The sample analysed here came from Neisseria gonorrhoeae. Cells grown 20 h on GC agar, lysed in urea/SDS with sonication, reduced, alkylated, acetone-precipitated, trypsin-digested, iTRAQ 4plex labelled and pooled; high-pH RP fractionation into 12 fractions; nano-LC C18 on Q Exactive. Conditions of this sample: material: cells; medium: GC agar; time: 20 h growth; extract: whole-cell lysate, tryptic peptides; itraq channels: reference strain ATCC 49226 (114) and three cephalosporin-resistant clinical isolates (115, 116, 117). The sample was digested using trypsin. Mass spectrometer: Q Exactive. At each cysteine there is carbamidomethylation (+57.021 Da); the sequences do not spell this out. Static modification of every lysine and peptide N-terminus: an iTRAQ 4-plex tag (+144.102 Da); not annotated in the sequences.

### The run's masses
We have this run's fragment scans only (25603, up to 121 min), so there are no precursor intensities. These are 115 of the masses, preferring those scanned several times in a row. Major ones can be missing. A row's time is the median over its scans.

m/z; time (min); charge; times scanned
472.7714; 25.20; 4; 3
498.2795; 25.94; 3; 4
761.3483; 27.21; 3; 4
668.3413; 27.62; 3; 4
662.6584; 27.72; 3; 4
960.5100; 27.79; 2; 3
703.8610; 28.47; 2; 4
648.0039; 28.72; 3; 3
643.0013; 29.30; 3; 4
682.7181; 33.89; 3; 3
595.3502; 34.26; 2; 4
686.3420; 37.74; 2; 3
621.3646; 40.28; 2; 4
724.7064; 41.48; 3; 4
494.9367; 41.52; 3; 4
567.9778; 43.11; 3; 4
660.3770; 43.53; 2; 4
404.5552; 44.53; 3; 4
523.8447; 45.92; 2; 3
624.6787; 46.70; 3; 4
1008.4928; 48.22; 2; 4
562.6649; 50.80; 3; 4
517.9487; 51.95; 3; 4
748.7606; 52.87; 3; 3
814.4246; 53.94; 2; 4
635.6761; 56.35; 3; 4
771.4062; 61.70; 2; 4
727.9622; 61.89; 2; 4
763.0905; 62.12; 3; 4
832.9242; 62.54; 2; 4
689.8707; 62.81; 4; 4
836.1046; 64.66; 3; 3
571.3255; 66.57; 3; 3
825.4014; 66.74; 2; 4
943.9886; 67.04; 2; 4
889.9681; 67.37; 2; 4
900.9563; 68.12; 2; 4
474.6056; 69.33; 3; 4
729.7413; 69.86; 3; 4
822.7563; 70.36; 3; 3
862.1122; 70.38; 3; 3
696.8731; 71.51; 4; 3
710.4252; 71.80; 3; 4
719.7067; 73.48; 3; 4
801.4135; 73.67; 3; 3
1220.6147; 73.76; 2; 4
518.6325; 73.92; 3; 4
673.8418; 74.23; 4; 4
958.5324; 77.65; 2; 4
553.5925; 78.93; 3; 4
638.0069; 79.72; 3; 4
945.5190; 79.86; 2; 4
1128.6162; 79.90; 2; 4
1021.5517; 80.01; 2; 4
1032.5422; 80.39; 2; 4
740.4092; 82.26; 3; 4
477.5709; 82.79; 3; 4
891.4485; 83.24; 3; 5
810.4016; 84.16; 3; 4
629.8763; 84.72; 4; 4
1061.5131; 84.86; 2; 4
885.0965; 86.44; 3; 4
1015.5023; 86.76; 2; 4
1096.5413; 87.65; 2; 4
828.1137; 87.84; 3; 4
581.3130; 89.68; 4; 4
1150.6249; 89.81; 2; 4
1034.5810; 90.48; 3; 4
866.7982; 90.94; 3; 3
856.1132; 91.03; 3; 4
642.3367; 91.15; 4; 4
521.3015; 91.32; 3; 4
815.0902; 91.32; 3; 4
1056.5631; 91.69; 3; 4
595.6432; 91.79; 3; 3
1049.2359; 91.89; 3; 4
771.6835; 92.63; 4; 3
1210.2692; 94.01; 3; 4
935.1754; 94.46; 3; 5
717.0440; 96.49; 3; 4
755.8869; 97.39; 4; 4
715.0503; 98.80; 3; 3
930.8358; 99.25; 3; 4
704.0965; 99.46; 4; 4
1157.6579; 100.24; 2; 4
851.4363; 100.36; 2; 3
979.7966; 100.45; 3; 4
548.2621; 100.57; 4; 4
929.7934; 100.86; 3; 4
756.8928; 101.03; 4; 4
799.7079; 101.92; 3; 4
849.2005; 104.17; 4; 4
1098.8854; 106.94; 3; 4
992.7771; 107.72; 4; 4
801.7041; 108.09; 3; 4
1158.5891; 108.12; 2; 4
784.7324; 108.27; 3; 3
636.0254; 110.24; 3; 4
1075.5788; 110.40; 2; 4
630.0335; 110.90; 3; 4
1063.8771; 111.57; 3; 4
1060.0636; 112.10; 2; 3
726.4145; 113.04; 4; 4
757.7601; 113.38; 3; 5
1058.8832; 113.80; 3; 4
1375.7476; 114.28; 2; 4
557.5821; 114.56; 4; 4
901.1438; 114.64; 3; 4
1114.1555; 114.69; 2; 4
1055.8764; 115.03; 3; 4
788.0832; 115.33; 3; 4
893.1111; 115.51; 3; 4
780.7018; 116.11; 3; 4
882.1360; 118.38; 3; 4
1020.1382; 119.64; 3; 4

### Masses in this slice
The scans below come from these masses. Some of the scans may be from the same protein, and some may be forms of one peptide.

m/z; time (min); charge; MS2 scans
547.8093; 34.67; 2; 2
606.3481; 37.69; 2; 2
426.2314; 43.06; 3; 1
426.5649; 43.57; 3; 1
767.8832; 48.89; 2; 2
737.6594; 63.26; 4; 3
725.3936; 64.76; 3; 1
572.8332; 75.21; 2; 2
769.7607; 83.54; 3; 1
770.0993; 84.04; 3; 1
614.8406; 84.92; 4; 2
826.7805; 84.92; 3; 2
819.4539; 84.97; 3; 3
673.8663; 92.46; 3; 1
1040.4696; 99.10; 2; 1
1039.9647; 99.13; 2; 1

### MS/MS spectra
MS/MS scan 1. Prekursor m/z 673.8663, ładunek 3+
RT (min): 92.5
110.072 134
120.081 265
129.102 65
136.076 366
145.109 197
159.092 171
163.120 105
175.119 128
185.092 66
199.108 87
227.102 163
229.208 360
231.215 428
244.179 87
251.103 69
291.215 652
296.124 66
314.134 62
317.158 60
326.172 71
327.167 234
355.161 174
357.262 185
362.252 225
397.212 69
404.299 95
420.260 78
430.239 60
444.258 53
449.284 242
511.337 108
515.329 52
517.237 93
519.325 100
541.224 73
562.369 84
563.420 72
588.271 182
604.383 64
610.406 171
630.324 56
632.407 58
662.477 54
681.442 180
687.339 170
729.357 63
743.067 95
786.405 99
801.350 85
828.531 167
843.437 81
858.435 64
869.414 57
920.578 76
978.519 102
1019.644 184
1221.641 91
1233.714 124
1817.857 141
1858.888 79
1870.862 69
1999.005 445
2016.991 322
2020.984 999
Explained peaks: no ion series assigned
Peptide call: unassigned
A peptide near this m/z would explain some peaks: VIPGVAYTSPEVAWVGETELSAK, charge 4, m/z 673.61; its peaks: y(1) = 291.215 | b(2) = 357.262 | y(2) = 362.252 | y(3) = 449.284 | b(4) = 511.337 | y(4) = 562.369 | b(5) = 610.406 | b(6) = 681.442 | y(8) = 978.519

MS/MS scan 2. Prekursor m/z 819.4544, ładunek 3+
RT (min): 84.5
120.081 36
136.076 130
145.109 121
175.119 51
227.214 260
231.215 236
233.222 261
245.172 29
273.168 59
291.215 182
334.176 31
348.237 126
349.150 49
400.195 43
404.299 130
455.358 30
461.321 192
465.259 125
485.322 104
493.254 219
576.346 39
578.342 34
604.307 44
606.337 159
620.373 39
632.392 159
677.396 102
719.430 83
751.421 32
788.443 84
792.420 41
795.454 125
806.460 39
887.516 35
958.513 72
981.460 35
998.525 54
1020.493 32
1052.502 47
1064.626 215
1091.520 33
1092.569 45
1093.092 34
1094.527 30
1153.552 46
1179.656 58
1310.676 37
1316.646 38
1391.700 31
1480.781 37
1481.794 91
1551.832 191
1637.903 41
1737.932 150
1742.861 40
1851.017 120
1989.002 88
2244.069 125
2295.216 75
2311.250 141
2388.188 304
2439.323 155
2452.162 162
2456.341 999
Explained peaks: precursor = 2456.341 | b(3) = 493.254 | y(7) = 1064.626 | y(3) = 461.321 | y(12) = 1551.832 | y(1) = 291.215 | b(4) = 606.337 | y(14) = 1737.932 | imm(Y) = 136.076 | y(2) = 348.237 | a(3) = 465.259 | whole tag = 145.109 | y(15) = 1851.017 | y(5) = 677.396 | b(6)-H2O = 788.443 | b(1) = 273.168 | y(8) = 1179.656 | b(16)²⁺ = 998.525 | DKDT internal = 604.307 | y(6) = 792.420 | b(6) = 806.460 | y(4) = 576.346 | b(7)-H2O = 887.516 | a(4) = 578.342 | GYI internal = 334.176 | a(1) = 245.172
Peptide call: QGYILSVAGLMDKDTDIGK (confidence 0.99)
Protein: Na(+)-translocating NADH-quinone reductase subunit C (nqrC, A0A1D3IP40)

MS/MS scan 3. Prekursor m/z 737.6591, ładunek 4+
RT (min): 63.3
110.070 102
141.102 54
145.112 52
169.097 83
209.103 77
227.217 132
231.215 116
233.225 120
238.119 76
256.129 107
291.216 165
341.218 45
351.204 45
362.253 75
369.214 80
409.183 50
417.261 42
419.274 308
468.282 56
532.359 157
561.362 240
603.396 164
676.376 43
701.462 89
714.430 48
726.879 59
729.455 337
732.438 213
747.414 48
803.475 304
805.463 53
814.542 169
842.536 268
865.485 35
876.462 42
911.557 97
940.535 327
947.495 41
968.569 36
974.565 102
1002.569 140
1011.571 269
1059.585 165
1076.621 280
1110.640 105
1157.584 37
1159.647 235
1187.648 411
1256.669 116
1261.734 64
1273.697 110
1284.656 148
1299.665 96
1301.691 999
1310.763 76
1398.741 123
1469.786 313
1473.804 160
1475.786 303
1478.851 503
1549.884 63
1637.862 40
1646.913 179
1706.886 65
Explained peaks: b(10) = 1301.691 | y(14) = 1478.851 | b(9) = 1187.648 | b(5) = 729.455 | y(8) = 940.535 | b(12) = 1469.786 | y(3) = 419.274 | y(7) = 803.475 | y(9) = 1011.571 | b(6) = 842.536 | b(3) = 561.362 | a(9) = 1159.647 | y(6) = 732.438 | a(6) = 814.542 | y(1) = 291.216 | b(8) = 1059.585 | y(5) = 603.396 | y(4) = 532.359 | b(10)-NH3 = 1284.656 | b(7) = 1002.569 | b(11) = 1398.741 | b(23)-NH3²⁺ = 1256.669 | a(10) = 1273.697 | PAS internal = 256.129 | y(10) = 1110.640 | a(7) = 974.565 | imm(H) = 110.070 | PA internal = 169.097 | PASL internal = 369.214 | AH internal = 209.103 | PAS-H2O internal = 238.119 | y(12) = 1310.763 | y(2) = 362.253 | b(15)-H2O = 1706.886 | y(15) = 1549.884 | b(12)-NH3²⁺ = 726.879 | PASLV internal = 468.282 | PA-CO internal = 141.102 | AHAE internal = 409.183 | y(6)-H2O = 714.430 | b(14) = 1637.862
Peptide call: SGKPAICGQNPAPASLVAHAEAIGAK (confidence 0.99)
Protein: Dihydrofolate synthase/folylpolyglutamate synthase (folC, A0A1D3E3F8)

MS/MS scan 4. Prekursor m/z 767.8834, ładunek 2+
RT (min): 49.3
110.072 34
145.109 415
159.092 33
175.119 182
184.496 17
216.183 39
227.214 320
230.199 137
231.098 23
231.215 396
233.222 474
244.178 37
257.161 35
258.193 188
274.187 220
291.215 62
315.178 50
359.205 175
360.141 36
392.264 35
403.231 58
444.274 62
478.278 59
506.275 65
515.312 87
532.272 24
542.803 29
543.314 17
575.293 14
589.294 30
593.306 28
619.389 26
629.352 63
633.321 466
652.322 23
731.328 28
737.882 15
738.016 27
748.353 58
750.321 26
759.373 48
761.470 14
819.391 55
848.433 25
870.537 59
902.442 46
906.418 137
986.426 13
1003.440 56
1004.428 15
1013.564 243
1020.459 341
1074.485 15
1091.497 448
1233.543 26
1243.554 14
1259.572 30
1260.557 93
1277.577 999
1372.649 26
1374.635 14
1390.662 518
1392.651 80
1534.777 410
Explained peaks: y(11) = 1277.577 | y(5) = 633.321 | y(10) = 1091.497 | whole tag = 145.109 | y(9) = 1020.459 | y(2) = 274.187 | b(1) = 258.193 | y(1) = 175.119 | y(8) = 906.418 | a(1) = 230.199 | y(11)-NH3 = 1260.557 | b(3) = 515.312 | b(4) = 629.352 | b(2) = 444.274 | y(6) = 748.353 | y(3) = 403.231 | y(9)-NH3 = 1003.440 | y(7) = 819.391 | precursor-NH3²⁺ = 759.373 | b(7) = 902.442 | TEE internal = 360.141 | y(2)-NH3 = 257.161 | imm(W) = 159.092 | y(11)-H2O = 1259.572 | y(6)-NH3 = 731.328 | y(4) = 532.272 | TE internal = 231.098
Peptide call: IWANSADTEEVR (confidence 0.99)
Protein: Cytoplasmic membrane protein (ESCNG_400003, A0AB74EUD5)

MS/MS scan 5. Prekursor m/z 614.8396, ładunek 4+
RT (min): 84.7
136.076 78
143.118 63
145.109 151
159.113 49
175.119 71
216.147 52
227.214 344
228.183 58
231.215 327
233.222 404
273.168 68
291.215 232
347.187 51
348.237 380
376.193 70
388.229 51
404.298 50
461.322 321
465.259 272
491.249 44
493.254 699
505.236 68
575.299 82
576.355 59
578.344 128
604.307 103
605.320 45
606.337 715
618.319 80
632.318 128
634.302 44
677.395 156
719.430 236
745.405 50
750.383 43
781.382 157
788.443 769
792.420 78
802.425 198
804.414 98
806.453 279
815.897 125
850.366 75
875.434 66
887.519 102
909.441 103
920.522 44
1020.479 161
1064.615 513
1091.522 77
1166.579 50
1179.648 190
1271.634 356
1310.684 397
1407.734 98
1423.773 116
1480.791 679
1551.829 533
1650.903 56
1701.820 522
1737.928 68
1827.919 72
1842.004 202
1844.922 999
Same neutral mass as scan 2, at another charge and at about the same time. Shared peaks include scan 2's y(2), y(3), y(5), y(6), y(7), y(8), y(12) and y(14).
Explained peaks: b(6)-H2O = 788.443 | b(4) = 606.337 | b(3) = 493.254 | y(11) = 1480.791 | y(12) = 1551.829 | y(7) = 1064.615 | y(9) = 1310.684 | y(2) = 348.237 | y(3) = 461.322 | b(6) = 806.453 | a(3) = 465.259 | y(1) = 291.215 | y(8) = 1179.648 | y(5) = 677.395 | whole tag = 145.109 | a(4) = 578.344 | y(10) = 1423.773 | DKDT internal = 604.307 | b(7)-H2O = 887.519 | y(6) = 792.420 | imm(Y) = 136.076 | y(14) = 1737.928 | b(1) = 273.168 | y(13) = 1650.903 | DK internal = 388.229 | MDKD internal = 634.302
Peptide call: QGYILSVAGLMDKDTDIGK (confidence 0.99)
Protein: Na(+)-translocating NADH-quinone reductase subunit C (nqrC, A0A1D3IP40)

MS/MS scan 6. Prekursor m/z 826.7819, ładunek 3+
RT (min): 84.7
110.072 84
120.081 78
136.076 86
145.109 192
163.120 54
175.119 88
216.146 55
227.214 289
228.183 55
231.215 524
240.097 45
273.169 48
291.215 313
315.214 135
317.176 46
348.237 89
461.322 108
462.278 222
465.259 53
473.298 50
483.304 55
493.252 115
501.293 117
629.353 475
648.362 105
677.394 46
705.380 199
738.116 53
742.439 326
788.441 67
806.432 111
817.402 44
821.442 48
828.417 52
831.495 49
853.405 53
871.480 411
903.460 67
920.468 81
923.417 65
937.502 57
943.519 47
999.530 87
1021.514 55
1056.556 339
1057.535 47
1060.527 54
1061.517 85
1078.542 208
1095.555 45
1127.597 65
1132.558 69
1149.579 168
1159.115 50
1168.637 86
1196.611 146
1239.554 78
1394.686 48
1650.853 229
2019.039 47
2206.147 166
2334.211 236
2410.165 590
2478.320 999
Explained peaks: precursor = 2478.320 | y(1) = 291.215 | whole tag = 145.109 | y(18) = 2206.147 | b(3) = 493.252 | y(3) = 461.322 | y(2) = 348.237 | imm(Y) = 136.076 | b(6)-H2O = 788.441 | a(3) = 465.259 | b(1) = 273.169 | b(17)-NH3²⁺ = 1057.535 | y(5) = 677.394
Peptide call: QGYILSVAGLMDKDTDIGK with a sodium ion in place of a proton (+21.982 Da) (unlocalised) (confidence 0.40)
Protein: Na(+)-translocating NADH-quinone reductase subunit C (nqrC, A0A1D3IP40), if the peptide is right

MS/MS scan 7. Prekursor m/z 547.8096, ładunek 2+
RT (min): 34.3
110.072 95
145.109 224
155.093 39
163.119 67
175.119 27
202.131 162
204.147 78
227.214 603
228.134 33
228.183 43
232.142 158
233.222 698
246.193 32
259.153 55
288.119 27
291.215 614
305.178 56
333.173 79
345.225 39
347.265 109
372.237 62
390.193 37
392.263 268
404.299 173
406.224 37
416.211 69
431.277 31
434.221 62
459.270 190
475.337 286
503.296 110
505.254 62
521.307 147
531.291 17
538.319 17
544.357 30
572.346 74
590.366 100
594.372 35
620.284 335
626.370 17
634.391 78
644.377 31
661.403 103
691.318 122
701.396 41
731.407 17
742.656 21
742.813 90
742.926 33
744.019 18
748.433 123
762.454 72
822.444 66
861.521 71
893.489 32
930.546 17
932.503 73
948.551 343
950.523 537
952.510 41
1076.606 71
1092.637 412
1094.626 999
Explained peaks: y(1) = 291.215 | b(5) = 620.284 | y(3) = 475.337 | whole tag = 145.109 | y(2) = 404.299 | b(1) = 202.131 | b(6) = 691.318 | y(5) = 661.403 | y(4) = 590.366 | b(2) = 333.173 | y(4)-H2O = 572.346 | y(6) = 762.454 | b(3)-H2O = 416.211 | b(4) = 505.254 | b(3) = 434.221 | a(2) = 305.178 | a(3) = 406.224 | y(7) = 893.489 | y(5)-NH3 = 644.377 | TAD internal = 288.119
Peptide call: GMTADALK (confidence 0.99)
Protein: Dihydrofolate synthase/folylpolyglutamate synthase (folC, A0A1D3E3F8)
Apparently also in the isolation window: SLNIETK, charge 2, m/z 546.83; its peaks: b(2) = 345.225 | y(2) = 392.263 | b(3) = 459.270 | y(3) = 521.307 | y(4) = 634.391 | b(5) = 701.396 | y(5) = 748.433 | y(6) = 861.521

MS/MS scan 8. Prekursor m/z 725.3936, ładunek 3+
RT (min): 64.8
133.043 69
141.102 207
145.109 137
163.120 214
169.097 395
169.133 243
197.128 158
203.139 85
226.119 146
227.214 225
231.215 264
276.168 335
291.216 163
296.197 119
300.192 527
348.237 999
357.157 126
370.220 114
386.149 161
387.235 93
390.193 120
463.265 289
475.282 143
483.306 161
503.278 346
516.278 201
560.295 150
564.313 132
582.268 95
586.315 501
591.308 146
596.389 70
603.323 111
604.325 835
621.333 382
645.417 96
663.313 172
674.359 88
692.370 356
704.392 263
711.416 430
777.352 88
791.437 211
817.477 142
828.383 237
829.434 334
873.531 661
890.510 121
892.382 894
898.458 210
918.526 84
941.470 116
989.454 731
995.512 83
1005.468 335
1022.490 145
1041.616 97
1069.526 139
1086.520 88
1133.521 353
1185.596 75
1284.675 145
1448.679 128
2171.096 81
Explained peaks: y(2) = 348.237 | b(4) = 604.325 | b(4)-H2O = 586.315 | y(5) = 621.333 | y(6) = 692.370 | b(3) = 503.278 | b(6) = 829.434 | y(3) = 463.265 | PV-CO internal = 169.133 | y(7) = 791.437 | y(1) = 291.216 | PQC internal = 386.149 | PV internal = 197.128 | PQ internal = 226.119 | a(3) = 475.282 | whole tag = 145.109 | y(4) = 564.313 | CPV internal = 357.157 | y(8) = 890.510 | b(2) = 390.193 | PVV internal = 296.197 | y(5)-H2O = 603.323 | PQCPV internal = 582.268 | b(8) = 1086.520 | y(6)-H2O = 674.359 | b(9) = 1185.596 | imm(C(cam)) = 133.043
Peptide call: MNLTPQCPVVVVAGTN(+0.98)GK (confidence 0.99)
Protein: Dihydrofolate synthase/folylpolyglutamate synthase (folC, A0A1D3E3F8)

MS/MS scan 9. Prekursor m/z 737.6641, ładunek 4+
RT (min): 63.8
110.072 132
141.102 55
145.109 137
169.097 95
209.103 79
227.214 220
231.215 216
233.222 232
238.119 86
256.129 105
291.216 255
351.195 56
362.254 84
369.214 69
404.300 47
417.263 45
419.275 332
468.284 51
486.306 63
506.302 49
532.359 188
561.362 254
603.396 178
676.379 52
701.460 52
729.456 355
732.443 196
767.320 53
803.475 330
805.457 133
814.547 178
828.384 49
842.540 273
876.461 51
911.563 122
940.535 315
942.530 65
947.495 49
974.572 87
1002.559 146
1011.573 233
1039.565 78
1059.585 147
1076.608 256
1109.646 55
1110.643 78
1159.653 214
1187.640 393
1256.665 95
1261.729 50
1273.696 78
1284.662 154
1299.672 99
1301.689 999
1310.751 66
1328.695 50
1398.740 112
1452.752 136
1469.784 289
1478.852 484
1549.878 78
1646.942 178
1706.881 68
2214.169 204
The same precursor as scan 3. The peaks in common include that scan's y(6), y(7), y(8), y(9), y(10), y(12), y(14) and y(15).
Explained peaks: b(10) = 1301.689 | y(14) = 1478.852 | b(9) = 1187.640 | b(5) = 729.456 | y(3) = 419.275 | y(7) = 803.475 | y(8) = 940.535 | b(12) = 1469.784 | b(6) = 842.540 | y(1) = 291.216 | b(3) = 561.362 | y(9) = 1011.573 | a(9) = 1159.653 | y(6) = 732.443 | y(4) = 532.359 | y(16) = 1646.942 | y(5) = 603.396 | b(10)-NH3 = 1284.662 | b(8) = 1059.585 | b(7) = 1002.559 | whole tag = 145.109 | b(12)-NH3 = 1452.752 | imm(H) = 110.072 | b(11) = 1398.740 | PAS internal = 256.129 | b(23)-NH3²⁺ = 1256.665 | PA internal = 169.097 | a(7) = 974.572 | PAS-H2O internal = 238.119 | y(2) = 362.254 | AH internal = 209.103 | a(10) = 1273.696 | y(10) = 1110.643 | y(15) = 1549.878 | PASL internal = 369.214 | b(15)-H2O = 1706.881 | y(12) = 1310.751 | PA-CO internal = 141.102 | a(5) = 701.460 | PASLV internal = 468.284
Peptide call: SGKPAICGQNPAPASLVAHAEAIGAK (confidence 0.90)
Protein: Dihydrofolate synthase/folylpolyglutamate synthase (folC, A0A1D3E3F8)

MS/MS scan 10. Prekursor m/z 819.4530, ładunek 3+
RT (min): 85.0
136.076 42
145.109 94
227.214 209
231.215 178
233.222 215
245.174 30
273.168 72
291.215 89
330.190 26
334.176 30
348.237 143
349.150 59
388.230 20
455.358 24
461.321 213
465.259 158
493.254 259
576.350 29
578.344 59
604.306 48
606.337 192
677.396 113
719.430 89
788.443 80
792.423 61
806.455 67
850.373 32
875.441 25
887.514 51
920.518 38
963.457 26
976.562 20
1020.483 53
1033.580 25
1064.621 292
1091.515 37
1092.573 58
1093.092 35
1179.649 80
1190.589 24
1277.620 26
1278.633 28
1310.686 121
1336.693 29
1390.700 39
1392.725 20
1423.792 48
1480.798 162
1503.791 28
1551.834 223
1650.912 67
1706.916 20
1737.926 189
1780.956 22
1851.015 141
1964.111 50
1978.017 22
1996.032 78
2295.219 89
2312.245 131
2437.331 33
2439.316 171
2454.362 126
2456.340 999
Same precursor as scan 2. Shared peaks include that scan's y(4), y(5), y(6), y(7), y(8), y(12), y(14) and y(15).
Explained peaks: precursor = 2456.340 | y(7) = 1064.621 | b(3) = 493.254 | y(12) = 1551.834 | y(3) = 461.321 | b(4) = 606.337 | y(14) = 1737.926 | y(11) = 1480.798 | a(3) = 465.259 | y(2) = 348.237 | y(15) = 1851.015 | y(9) = 1310.686 | y(5) = 677.396 | whole tag = 145.109 | y(1) = 291.215 | y(8) = 1179.649 | b(6)-H2O = 788.443 | b(16) = 1996.032 | b(1) = 273.168 | y(13) = 1650.912 | b(6) = 806.455 | y(6) = 792.423 | a(4) = 578.344 | b(7)-H2O = 887.514 | y(16) = 1964.111 | DKDT internal = 604.306 | imm(Y) = 136.076 | a(1) = 245.174 | GYI internal = 334.176 | y(4) = 576.350 | b(2) = 330.190 | b(9) = 1033.580 | b(16)-H2O = 1978.017 | DK internal = 388.230 | b(12) = 1392.725 | b(8) = 976.562
Peptide call: QGYILSVAGLMDKDTDIGK (confidence 0.99)
Protein: Na(+)-translocating NADH-quinone reductase subunit C (nqrC, A0A1D3IP40)

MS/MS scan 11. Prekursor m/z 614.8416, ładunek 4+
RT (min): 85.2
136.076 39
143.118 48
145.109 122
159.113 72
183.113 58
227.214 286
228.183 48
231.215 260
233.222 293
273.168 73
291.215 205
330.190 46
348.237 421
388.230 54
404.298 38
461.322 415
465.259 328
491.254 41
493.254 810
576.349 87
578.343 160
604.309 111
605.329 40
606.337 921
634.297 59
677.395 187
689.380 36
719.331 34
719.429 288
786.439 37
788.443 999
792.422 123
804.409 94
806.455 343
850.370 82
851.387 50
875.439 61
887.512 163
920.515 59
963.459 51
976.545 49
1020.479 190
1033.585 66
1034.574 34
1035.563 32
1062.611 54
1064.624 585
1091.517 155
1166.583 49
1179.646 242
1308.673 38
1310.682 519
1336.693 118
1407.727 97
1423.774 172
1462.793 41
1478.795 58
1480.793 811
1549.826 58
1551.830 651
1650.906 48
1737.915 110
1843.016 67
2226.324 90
Same neutral mass as scan 10, at another charge and at about the same time. Shared peaks include that scan's y(5), y(6), y(7), y(8), y(9), y(11), y(12) and y(13).
Explained peaks: b(6)-H2O = 788.443 | b(4) = 606.337 | y(11) = 1480.793 | b(3) = 493.254 | y(12) = 1551.830 | y(7) = 1064.624 | y(9) = 1310.682 | y(2) = 348.237 | y(3) = 461.322 | b(6) = 806.455 | a(3) = 465.259 | y(8) = 1179.646 | y(1) = 291.215 | y(5) = 677.395 | y(10) = 1423.774 | b(7)-H2O = 887.512 | a(4) = 578.343 | y(6) = 792.422 | whole tag = 145.109 | DKDT internal = 604.309 | y(4) = 576.349 | b(1) = 273.168 | b(9) = 1033.585 | MDKD internal = 634.297 | DK internal = 388.230 | y(13) = 1650.906 | b(2) = 330.190 | y(11)-H2O = 1462.793 | imm(Y) = 136.076
Peptide call: QGYILSVAGLMDKDTDIGK (confidence 0.99)
Protein: Na(+)-translocating NADH-quinone reductase subunit C (nqrC, A0A1D3IP40)

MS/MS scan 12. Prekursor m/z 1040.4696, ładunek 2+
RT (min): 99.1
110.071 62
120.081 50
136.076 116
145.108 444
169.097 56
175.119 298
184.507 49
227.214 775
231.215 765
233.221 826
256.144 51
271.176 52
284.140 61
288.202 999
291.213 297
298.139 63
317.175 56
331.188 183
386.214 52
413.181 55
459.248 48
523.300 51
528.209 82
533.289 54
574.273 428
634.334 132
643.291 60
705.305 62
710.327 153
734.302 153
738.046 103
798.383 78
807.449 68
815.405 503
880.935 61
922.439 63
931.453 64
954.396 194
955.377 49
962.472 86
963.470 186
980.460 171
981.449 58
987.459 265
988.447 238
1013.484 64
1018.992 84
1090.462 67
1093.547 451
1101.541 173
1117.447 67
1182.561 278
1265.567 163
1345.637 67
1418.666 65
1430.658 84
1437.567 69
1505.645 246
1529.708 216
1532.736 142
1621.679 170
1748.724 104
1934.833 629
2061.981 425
Explained peaks: y(2) = 288.202 | y(6) = 815.405 | whole tag = 145.108 | b(3) = 574.273 | y(1) = 175.119 | y(9) = 1182.561 | y(11) = 1505.645 | b(6) = 954.396 | y(7) iso1 = 963.470 | b(1) = 331.188 | b(4) = 734.302 | imm(Y) = 136.076 | y(13) = 1748.724 | y(7) = 962.472 | PWED internal = 528.209 | y(6)-NH3 = 798.383 | y(10) = 1345.637 | b(7) = 1117.447 | PWE internal = 413.181 | y(2)-NH3 = 271.176 | imm(F) = 120.081 | b(2) = 459.248
Peptide call: WQDCYGYFPWEDLR via the M+1 peak (confidence 0.99)
Protein: Cytoplasmic membrane protein (ESCNG_400003, A0AB74EUD5)

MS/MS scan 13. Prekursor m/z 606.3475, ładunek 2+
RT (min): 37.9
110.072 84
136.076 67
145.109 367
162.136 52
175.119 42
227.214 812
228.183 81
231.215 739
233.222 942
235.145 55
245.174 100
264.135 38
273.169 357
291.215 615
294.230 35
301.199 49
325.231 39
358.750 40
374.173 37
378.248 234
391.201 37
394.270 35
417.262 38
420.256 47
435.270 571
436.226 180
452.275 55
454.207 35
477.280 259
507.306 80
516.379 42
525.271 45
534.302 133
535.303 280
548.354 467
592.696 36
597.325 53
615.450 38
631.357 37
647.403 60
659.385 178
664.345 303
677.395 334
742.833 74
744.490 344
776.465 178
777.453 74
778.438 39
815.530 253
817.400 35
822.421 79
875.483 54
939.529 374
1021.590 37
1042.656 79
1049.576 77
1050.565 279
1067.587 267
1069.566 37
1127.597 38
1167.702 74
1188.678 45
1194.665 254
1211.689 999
Explained peaks: precursor = 1211.689 | y(1) = 291.215 | y(3) = 435.270 | y(4) = 548.354 | y(7) = 939.529 | whole tag = 145.109 | b(1) = 273.169 | y(5) = 677.395 | b(4) = 664.345 | b(3) = 535.303 | y(2) = 378.248 | y(5)-H2O = 659.385 | y(6) = 776.465 | a(1) = 245.174 | a(3) = 507.306 | imm(Y) = 136.076 | y(3)-H2O = 417.262
Peptide call: QYVEIGSK (confidence 0.99)
Protein: 2-C-methyl-D-erythritol 4-phosphate cytidylyltransferase (ispD, Q5F829)

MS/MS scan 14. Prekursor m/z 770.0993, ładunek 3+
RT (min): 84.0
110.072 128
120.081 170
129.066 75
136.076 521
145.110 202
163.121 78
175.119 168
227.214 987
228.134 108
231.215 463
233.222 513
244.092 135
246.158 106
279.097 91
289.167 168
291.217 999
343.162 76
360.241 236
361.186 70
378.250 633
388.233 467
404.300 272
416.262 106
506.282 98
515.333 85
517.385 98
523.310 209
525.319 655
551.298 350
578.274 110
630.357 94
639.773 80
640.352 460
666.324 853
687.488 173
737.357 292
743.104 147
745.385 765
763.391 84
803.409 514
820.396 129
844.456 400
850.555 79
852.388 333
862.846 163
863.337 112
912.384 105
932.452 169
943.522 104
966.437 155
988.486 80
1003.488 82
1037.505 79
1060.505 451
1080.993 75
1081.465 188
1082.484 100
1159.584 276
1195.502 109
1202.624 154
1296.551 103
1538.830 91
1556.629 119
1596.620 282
Explained peaks: y(1) = 291.217 | b(6) = 745.385 | imm(Y) = 136.076 | b(7) = 844.456 | y(2) = 404.300 | whole tag = 145.110 | y(5) = 687.488 | b(3) = 416.262 | b(1) = 246.158 | b(8) = 943.522 | y(3) = 517.385 | b(5) = 630.357 | b(4) = 515.333 | y(6) = 850.555
Peptide call: TLGVDDVVQGNNTYGLLLK via the M+1 peak (confidence 0.95)
Protein: TonB-dependent receptor (E8M63_07810, A0AAX2TQL3)

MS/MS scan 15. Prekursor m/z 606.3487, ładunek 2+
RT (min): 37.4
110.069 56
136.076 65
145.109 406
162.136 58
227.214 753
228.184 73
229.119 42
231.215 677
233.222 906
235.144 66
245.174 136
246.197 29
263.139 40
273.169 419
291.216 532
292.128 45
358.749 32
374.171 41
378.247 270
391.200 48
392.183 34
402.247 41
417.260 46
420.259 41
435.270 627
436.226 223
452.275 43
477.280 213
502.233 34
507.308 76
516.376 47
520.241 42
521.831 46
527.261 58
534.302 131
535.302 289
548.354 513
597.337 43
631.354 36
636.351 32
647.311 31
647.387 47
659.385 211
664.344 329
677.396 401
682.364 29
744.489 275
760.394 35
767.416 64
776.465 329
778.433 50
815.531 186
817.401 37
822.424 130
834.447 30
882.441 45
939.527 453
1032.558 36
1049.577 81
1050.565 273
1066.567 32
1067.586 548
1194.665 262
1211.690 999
Same precursor as scan 13. Shared peaks include that scan's b(4), y(1), y(2), y(3), y(4), y(5), y(6) and y(7).
Explained peaks: precursor = 1211.690 | y(3) = 435.270 | y(1) = 291.216 | y(4) = 548.354 | y(7) = 939.527 | b(1) = 273.169 | whole tag = 145.109 | y(5) = 677.396 | y(6) = 776.465 | b(4) = 664.344 | b(3) = 535.302 | y(2) = 378.247 | y(5)-H2O = 659.385 | a(1) = 245.174 | a(3) = 507.308 | YV-CO internal = 235.144 | imm(Y) = 136.076 | y(3)-H2O = 417.260 | VE internal = 229.119 | YVE-H2O internal = 374.171 | YV internal = 263.139 | b(5)-NH3 = 760.394 | YVE internal = 392.183 | a(4) = 636.351 | b(4)-NH3 = 647.311 | b(6) = 834.447
Peptide call: QYVEIGSK (confidence 0.99)
Protein: 2-C-methyl-D-erythritol 4-phosphate cytidylyltransferase (ispD, Q5F829)

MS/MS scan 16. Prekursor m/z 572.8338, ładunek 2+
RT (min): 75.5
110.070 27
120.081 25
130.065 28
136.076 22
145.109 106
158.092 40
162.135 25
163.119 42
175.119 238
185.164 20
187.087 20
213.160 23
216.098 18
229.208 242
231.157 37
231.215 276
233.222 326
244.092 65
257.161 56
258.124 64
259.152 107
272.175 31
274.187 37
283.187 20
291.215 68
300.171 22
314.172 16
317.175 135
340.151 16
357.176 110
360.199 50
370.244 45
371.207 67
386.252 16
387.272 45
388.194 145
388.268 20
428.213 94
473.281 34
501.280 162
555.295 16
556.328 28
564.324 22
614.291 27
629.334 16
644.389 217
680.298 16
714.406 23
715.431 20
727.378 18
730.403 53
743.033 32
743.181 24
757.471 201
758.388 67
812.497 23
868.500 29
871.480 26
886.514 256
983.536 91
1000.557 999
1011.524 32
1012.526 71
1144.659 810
Explained peaks: precursor = 1144.659 | y(7) = 886.514 | y(1) = 175.119 | y(5) = 644.389 | y(6) = 757.471 | b(3) = 501.280 | b(2) = 388.194 | b(1) = 259.152 | whole tag = 145.109 | b(5) = 758.388 | LAW internal = 371.207 | y(2)-NH3 = 257.161 | a(5) = 730.403 | a(2) = 360.199 | y(3) = 387.272 | y(3)-NH3 = 370.244 | y(1)-NH3 = 158.092 | y(2) = 274.187 | a(1) = 231.157 | a(3) = 473.281 | y(7)-H2O = 868.500 | y(4)-NH3 = 556.328 | b(6) = 871.480 | precursor-NH3²⁺ = 564.324 | b(4)-NH3 = 555.295 | ELA internal = 314.172
Peptide call: NELAWLVR (confidence 0.99)
Protein: Lipoprotein (pilW, A0A1D3J2Z5)

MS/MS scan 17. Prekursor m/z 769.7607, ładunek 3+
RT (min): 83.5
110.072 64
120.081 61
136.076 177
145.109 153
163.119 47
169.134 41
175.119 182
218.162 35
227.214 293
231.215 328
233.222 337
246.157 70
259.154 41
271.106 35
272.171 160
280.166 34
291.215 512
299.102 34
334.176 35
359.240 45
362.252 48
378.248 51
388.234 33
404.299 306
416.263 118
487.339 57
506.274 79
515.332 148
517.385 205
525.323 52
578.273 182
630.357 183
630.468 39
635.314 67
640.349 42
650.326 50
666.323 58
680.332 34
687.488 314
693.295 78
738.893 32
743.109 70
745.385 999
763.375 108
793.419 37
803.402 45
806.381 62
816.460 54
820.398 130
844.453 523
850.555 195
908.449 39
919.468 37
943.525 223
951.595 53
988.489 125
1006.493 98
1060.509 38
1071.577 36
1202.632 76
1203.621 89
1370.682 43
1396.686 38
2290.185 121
Explained peaks: b(6) = 745.385 | b(7) = 844.453 | y(1) = 291.215 | y(5) = 687.488 | y(2) = 404.299 | b(8) = 943.525 | y(3) = 517.385 | y(6) = 850.555 | b(5) = 630.357 | imm(Y) = 136.076 | whole tag = 145.109 | b(4) = 515.332 | b(3) = 416.263 | b(1) = 246.157 | a(4) = 487.339 | a(7) = 816.460 | y(7) = 951.595 | b(2) = 359.240 | y(4) = 630.468 | b(9) = 1071.577 | YGL internal = 334.176 | a(1) = 218.162
Peptide call: TLGVDDVVQGNNTYGLLLK (confidence 0.90)
Protein: TonB-dependent receptor (E8M63_07810, A0AAX2TQL3)
Apparently also in the isolation window: VFDEQGVSVPVTVLDMSANR, charge 3, m/z 769.73; its peaks: y(1) = 175.119 | b(3) = 506.274 | y(5) = 578.273 | b(4) = 635.314 | y(6) = 693.295 | b(5) = 763.375 | y(7) = 806.381 | b(6) = 820.398 | b(7) = 919.468 | b(8) = 1006.493

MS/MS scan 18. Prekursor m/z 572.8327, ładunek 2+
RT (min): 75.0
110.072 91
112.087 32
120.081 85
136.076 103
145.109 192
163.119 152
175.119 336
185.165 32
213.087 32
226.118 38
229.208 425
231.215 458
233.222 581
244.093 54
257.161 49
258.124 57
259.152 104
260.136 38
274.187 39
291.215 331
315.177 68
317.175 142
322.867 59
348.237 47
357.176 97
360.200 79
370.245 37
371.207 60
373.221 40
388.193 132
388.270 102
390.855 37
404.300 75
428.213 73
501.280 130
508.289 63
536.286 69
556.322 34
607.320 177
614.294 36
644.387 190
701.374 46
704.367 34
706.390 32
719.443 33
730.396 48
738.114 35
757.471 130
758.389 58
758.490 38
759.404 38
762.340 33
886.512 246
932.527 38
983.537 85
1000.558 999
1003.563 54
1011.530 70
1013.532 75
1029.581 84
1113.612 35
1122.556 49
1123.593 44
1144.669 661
The same precursor as scan 16. The peaks in common include scan 16's b(2), b(3), b(5), y(1), y(2), y(5), y(6) and y(7).
Explained peaks: y(1) = 175.119 | y(7) = 886.512 | whole tag = 145.109 | y(5) = 644.387 | b(2) = 388.193 | b(3) = 501.280 | y(6) = 757.471 | b(1) = 259.152 | a(2) = 360.200 | b(5) = 758.389 | y(2)-NH3 = 257.161 | a(5) = 730.396 | y(2) = 274.187 | y(3)-NH3 = 370.245 | y(4)-NH3 = 556.322 | imm(R-NH3) = 112.087
Peptide call: NELAWLVR (confidence 0.99)
Protein: Lipoprotein (pilW, A0A1D3J2Z5)

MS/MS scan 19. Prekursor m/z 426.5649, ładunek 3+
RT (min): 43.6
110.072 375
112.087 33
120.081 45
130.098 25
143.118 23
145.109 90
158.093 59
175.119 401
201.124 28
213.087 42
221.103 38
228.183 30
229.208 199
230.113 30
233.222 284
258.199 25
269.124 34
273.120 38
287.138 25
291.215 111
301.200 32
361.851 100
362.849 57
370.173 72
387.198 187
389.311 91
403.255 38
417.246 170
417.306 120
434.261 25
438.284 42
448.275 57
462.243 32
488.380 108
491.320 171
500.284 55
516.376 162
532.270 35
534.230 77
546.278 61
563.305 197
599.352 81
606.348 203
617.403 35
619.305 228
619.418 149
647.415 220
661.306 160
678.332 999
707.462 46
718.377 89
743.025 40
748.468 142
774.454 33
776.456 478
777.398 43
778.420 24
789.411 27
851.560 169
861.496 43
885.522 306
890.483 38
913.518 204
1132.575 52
Explained peaks: b(4) = 678.332 | y(1) = 175.119 | b(3) = 563.305 | y(3) = 387.198 | b(4)-NH3 = 661.306 | whole tag = 145.109 | y(5) = 599.352 | y(3)-NH3 = 370.173 | b(3)-NH3 = 546.278 | y(1)-NH3 = 158.093 | b(2) = 448.275 | y(4) = 500.284 | imm(F) = 120.081 | b(5) = 777.398 | y(2)-NH3 = 273.120 | b(6) = 890.483 | imm(R-NH3) = 112.087
Peptide call: FRDDVLPDR via the M+1 peak (confidence 0.99)
Protein: Cytoplasmic membrane protein (ESCNG_400003, A0AB74EUD5)

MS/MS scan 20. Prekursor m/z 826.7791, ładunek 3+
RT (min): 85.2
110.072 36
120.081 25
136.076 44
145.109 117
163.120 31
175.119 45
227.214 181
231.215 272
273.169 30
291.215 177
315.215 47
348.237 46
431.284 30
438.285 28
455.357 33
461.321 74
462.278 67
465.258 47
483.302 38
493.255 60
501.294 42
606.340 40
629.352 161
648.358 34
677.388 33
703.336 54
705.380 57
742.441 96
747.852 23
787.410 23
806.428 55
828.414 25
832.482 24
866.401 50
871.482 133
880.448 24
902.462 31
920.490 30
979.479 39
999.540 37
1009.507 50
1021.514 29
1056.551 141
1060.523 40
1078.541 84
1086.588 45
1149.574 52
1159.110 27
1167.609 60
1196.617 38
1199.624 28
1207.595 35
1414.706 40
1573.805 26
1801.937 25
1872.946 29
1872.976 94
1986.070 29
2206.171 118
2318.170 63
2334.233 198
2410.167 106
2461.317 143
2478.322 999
Against scan 2, the neutral mass is about 21.97 Da heavier. The peaks in common include that scan's b(1), b(3), b(4), y(1), y(2), y(3) and y(5). Moved by the same mass, divided by the ion's charge: that scan's b(16)²⁺ to 1009.507, y(12) to 1573.805, y(15) to 1872.976.
Explained peaks: precursor = 2478.322 | y(1) = 291.215 | y(18) = 2206.171 | whole tag = 145.109 | y(15) = 1872.976 | y(3) = 461.321 | b(3) = 493.255 | b(16)²⁺ = 1009.507 | a(3) = 465.258 | y(2) = 348.237 | imm(Y) = 136.076 | b(4) = 606.340 | b(12) = 1414.706 | y(5) = 677.388 | b(1) = 273.169 | y(16) = 1986.070 | y(12) = 1573.805 | b(14) = 1801.937 | y(13)-NH3²⁺ = 828.414 | y(14)²⁺ = 880.448 | y(12)²⁺ = 787.410
Peptide call: QGYILSVAGLMDKDTDIGK with a sodium ion in place of a proton (+21.982 Da) (unlocalised) (confidence 0.90)
Protein: Na(+)-translocating NADH-quinone reductase subunit C (nqrC, A0A1D3IP40)

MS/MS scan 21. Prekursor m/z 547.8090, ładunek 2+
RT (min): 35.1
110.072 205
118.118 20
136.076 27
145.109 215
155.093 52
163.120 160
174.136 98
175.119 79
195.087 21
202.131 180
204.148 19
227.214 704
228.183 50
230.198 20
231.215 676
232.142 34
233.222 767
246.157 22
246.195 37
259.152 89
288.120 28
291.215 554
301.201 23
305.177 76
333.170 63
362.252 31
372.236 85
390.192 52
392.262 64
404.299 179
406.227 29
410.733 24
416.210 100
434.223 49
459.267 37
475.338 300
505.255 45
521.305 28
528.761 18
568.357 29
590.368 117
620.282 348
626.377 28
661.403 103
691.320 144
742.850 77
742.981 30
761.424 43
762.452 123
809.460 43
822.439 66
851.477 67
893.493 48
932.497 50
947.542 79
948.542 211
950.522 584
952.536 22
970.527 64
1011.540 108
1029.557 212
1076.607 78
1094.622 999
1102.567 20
Same precursor as scan 7. Shared peaks include that scan's b(6), y(1), y(2), y(3), y(4), y(5), y(6) and y(7).
Explained peaks: y(1) = 291.215 | b(5) = 620.282 | y(3) = 475.338 | whole tag = 145.109 | b(1) = 202.131 | y(2) = 404.299 | b(6) = 691.320 | y(6) = 762.452 | y(4) = 590.368 | y(5) = 661.403 | b(3)-H2O = 416.210 | a(1) = 174.136 | a(2) = 305.177 | b(2) = 333.170 | b(3) = 434.223 | y(7) = 893.493 | b(4) = 505.255 | a(3) = 406.227 | TAD internal = 288.120
Peptide call: GMTADALK (confidence 0.99)
Protein: Dihydrofolate synthase/folylpolyglutamate synthase (folC, A0A1D3E3F8)

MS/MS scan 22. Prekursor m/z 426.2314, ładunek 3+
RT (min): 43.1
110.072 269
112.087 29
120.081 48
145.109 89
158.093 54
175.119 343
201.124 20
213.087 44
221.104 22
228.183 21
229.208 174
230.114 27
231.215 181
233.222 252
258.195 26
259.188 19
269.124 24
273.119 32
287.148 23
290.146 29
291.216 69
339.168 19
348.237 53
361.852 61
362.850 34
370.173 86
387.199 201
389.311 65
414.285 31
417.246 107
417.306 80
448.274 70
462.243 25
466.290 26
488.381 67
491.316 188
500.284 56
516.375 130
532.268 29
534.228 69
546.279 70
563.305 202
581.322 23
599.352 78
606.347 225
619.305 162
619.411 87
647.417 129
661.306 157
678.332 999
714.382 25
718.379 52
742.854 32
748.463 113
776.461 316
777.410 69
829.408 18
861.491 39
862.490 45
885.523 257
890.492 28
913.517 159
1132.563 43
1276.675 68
Explained peaks: b(4) = 678.332 | y(1) = 175.119 | b(3) = 563.305 | y(3) = 387.199 | b(4)-NH3 = 661.306 | whole tag = 145.109 | y(3)-NH3 = 370.173 | y(5) = 599.352 | b(2) = 448.274 | b(3)-NH3 = 546.279 | b(5) = 777.410 | precursor = 1276.675 | y(4) = 500.284 | y(1)-NH3 = 158.093 | imm(F) = 120.081 | a(6) = 862.490 | y(2)-NH3 = 273.119 | y(2) = 290.146 | imm(R-NH3) = 112.087 | b(6) = 890.492 | y(6) = 714.382 | y(7) = 829.408
Peptide call: FRDDVLPDR (confidence 0.99)
Protein: Cytoplasmic membrane protein (ESCNG_400003, A0AB74EUD5)
Apparently also in the isolation window: KVMEHAVSDLER, charge 4, m/z 426.23; its peaks: y(3) = 417.246 | b(2) = 516.375 | y(5) = 619.305 | b(3) = 647.417 | y(6) = 718.379 | b(4) = 776.461 | b(5) = 913.517

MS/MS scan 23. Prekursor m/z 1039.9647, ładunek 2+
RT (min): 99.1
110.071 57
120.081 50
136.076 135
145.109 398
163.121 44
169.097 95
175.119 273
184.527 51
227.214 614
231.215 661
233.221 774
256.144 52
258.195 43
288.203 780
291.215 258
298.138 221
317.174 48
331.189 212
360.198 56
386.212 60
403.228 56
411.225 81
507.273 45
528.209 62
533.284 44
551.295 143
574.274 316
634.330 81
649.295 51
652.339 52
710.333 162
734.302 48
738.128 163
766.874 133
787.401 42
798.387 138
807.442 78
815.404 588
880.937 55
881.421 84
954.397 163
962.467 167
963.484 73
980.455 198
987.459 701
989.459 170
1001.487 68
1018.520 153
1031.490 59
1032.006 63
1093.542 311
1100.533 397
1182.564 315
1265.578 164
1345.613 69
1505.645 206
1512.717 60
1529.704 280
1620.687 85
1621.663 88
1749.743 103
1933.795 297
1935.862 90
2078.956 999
Explained peaks: y(2) = 288.203 | y(6) = 815.404 | whole tag = 145.109 | b(3) = 574.274 | y(9) = 1182.564 | y(1) = 175.119 | b(1) = 331.189 | y(11) = 1505.645 | y(7) = 962.467 | b(6) = 954.397 | y(6)-NH3 = 798.387 | imm(Y) = 136.076 | y(12) = 1620.687 | y(10) = 1345.613 | PWED internal = 528.209 | y(3) = 403.228 | imm(F) = 120.081 | b(4) = 734.302
Peptide call: WQDCYGYFPWEDLR (confidence 0.99)
Protein: Cytoplasmic membrane protein (ESCNG_400003, A0AB74EUD5)

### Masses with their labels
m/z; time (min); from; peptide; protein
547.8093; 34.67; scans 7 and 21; GMTADALK; folC
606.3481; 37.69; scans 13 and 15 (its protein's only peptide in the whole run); QYVEIGSK; ispD (rests on one peptide)
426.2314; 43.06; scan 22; FRDDVLPDR; Cytoplasmic membrane protein (A0AB74EUD5)
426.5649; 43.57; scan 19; FRDDVLPDR via the M+1 peak; Cytoplasmic membrane protein (A0AB74EUD5)
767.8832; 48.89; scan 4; IWANSADTEEVR; Cytoplasmic membrane protein (A0AB74EUD5)
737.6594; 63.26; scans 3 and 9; SGKPAICGQNPAPASLVAHAEAIGAK; folC
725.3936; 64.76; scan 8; MNLTPQCPVVVVAGTN(+0.98)GK; folC
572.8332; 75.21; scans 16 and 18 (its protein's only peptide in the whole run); NELAWLVR; pilW (rests on one peptide)
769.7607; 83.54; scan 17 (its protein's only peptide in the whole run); TLGVDDVVQGNNTYGLLLK; TonB-dependent receptor (A0AAX2TQL3) (rests on one peptide)
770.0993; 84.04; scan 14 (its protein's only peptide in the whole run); TLGVDDVVQGNNTYGLLLK via the M+1 peak; TonB-dependent receptor (A0AAX2TQL3) (rests on one peptide)
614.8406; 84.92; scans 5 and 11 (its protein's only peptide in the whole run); QGYILSVAGLMDKDTDIGK; nqrC (rests on one peptide)
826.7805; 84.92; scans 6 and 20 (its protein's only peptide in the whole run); QGYILSVAGLMDKDTDIGK and a sodium ion in place of a proton (+21.982 Da), position not fixed by the fragments; nqrC (rests on one peptide)
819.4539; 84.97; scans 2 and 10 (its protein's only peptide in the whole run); QGYILSVAGLMDKDTDIGK; nqrC (rests on one peptide)
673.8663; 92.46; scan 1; unassigned; -
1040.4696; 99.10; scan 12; WQDCYGYFPWEDLR via the M+1 peak; Cytoplasmic membrane protein (A0AB74EUD5)
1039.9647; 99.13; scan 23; WQDCYGYFPWEDLR; Cytoplasmic membrane protein (A0AB74EUD5)

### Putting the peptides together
- Scans 3, 7, 8, 9 and 21: 3 peptides of Dihydrofolate synthase/folylpolyglutamate synthase (folC, A0A1D3E3F8). These scans cover residues 34-51, 185-210 and 367-374 of its 424 residues.
- Scans 4, 12, 19, 22 and 23: 3 peptides of Cytoplasmic membrane protein (ESCNG_400003, A0AB74EUD5). These scans cover residues 113-126, 141-152 and 292-300 of its 312 residues.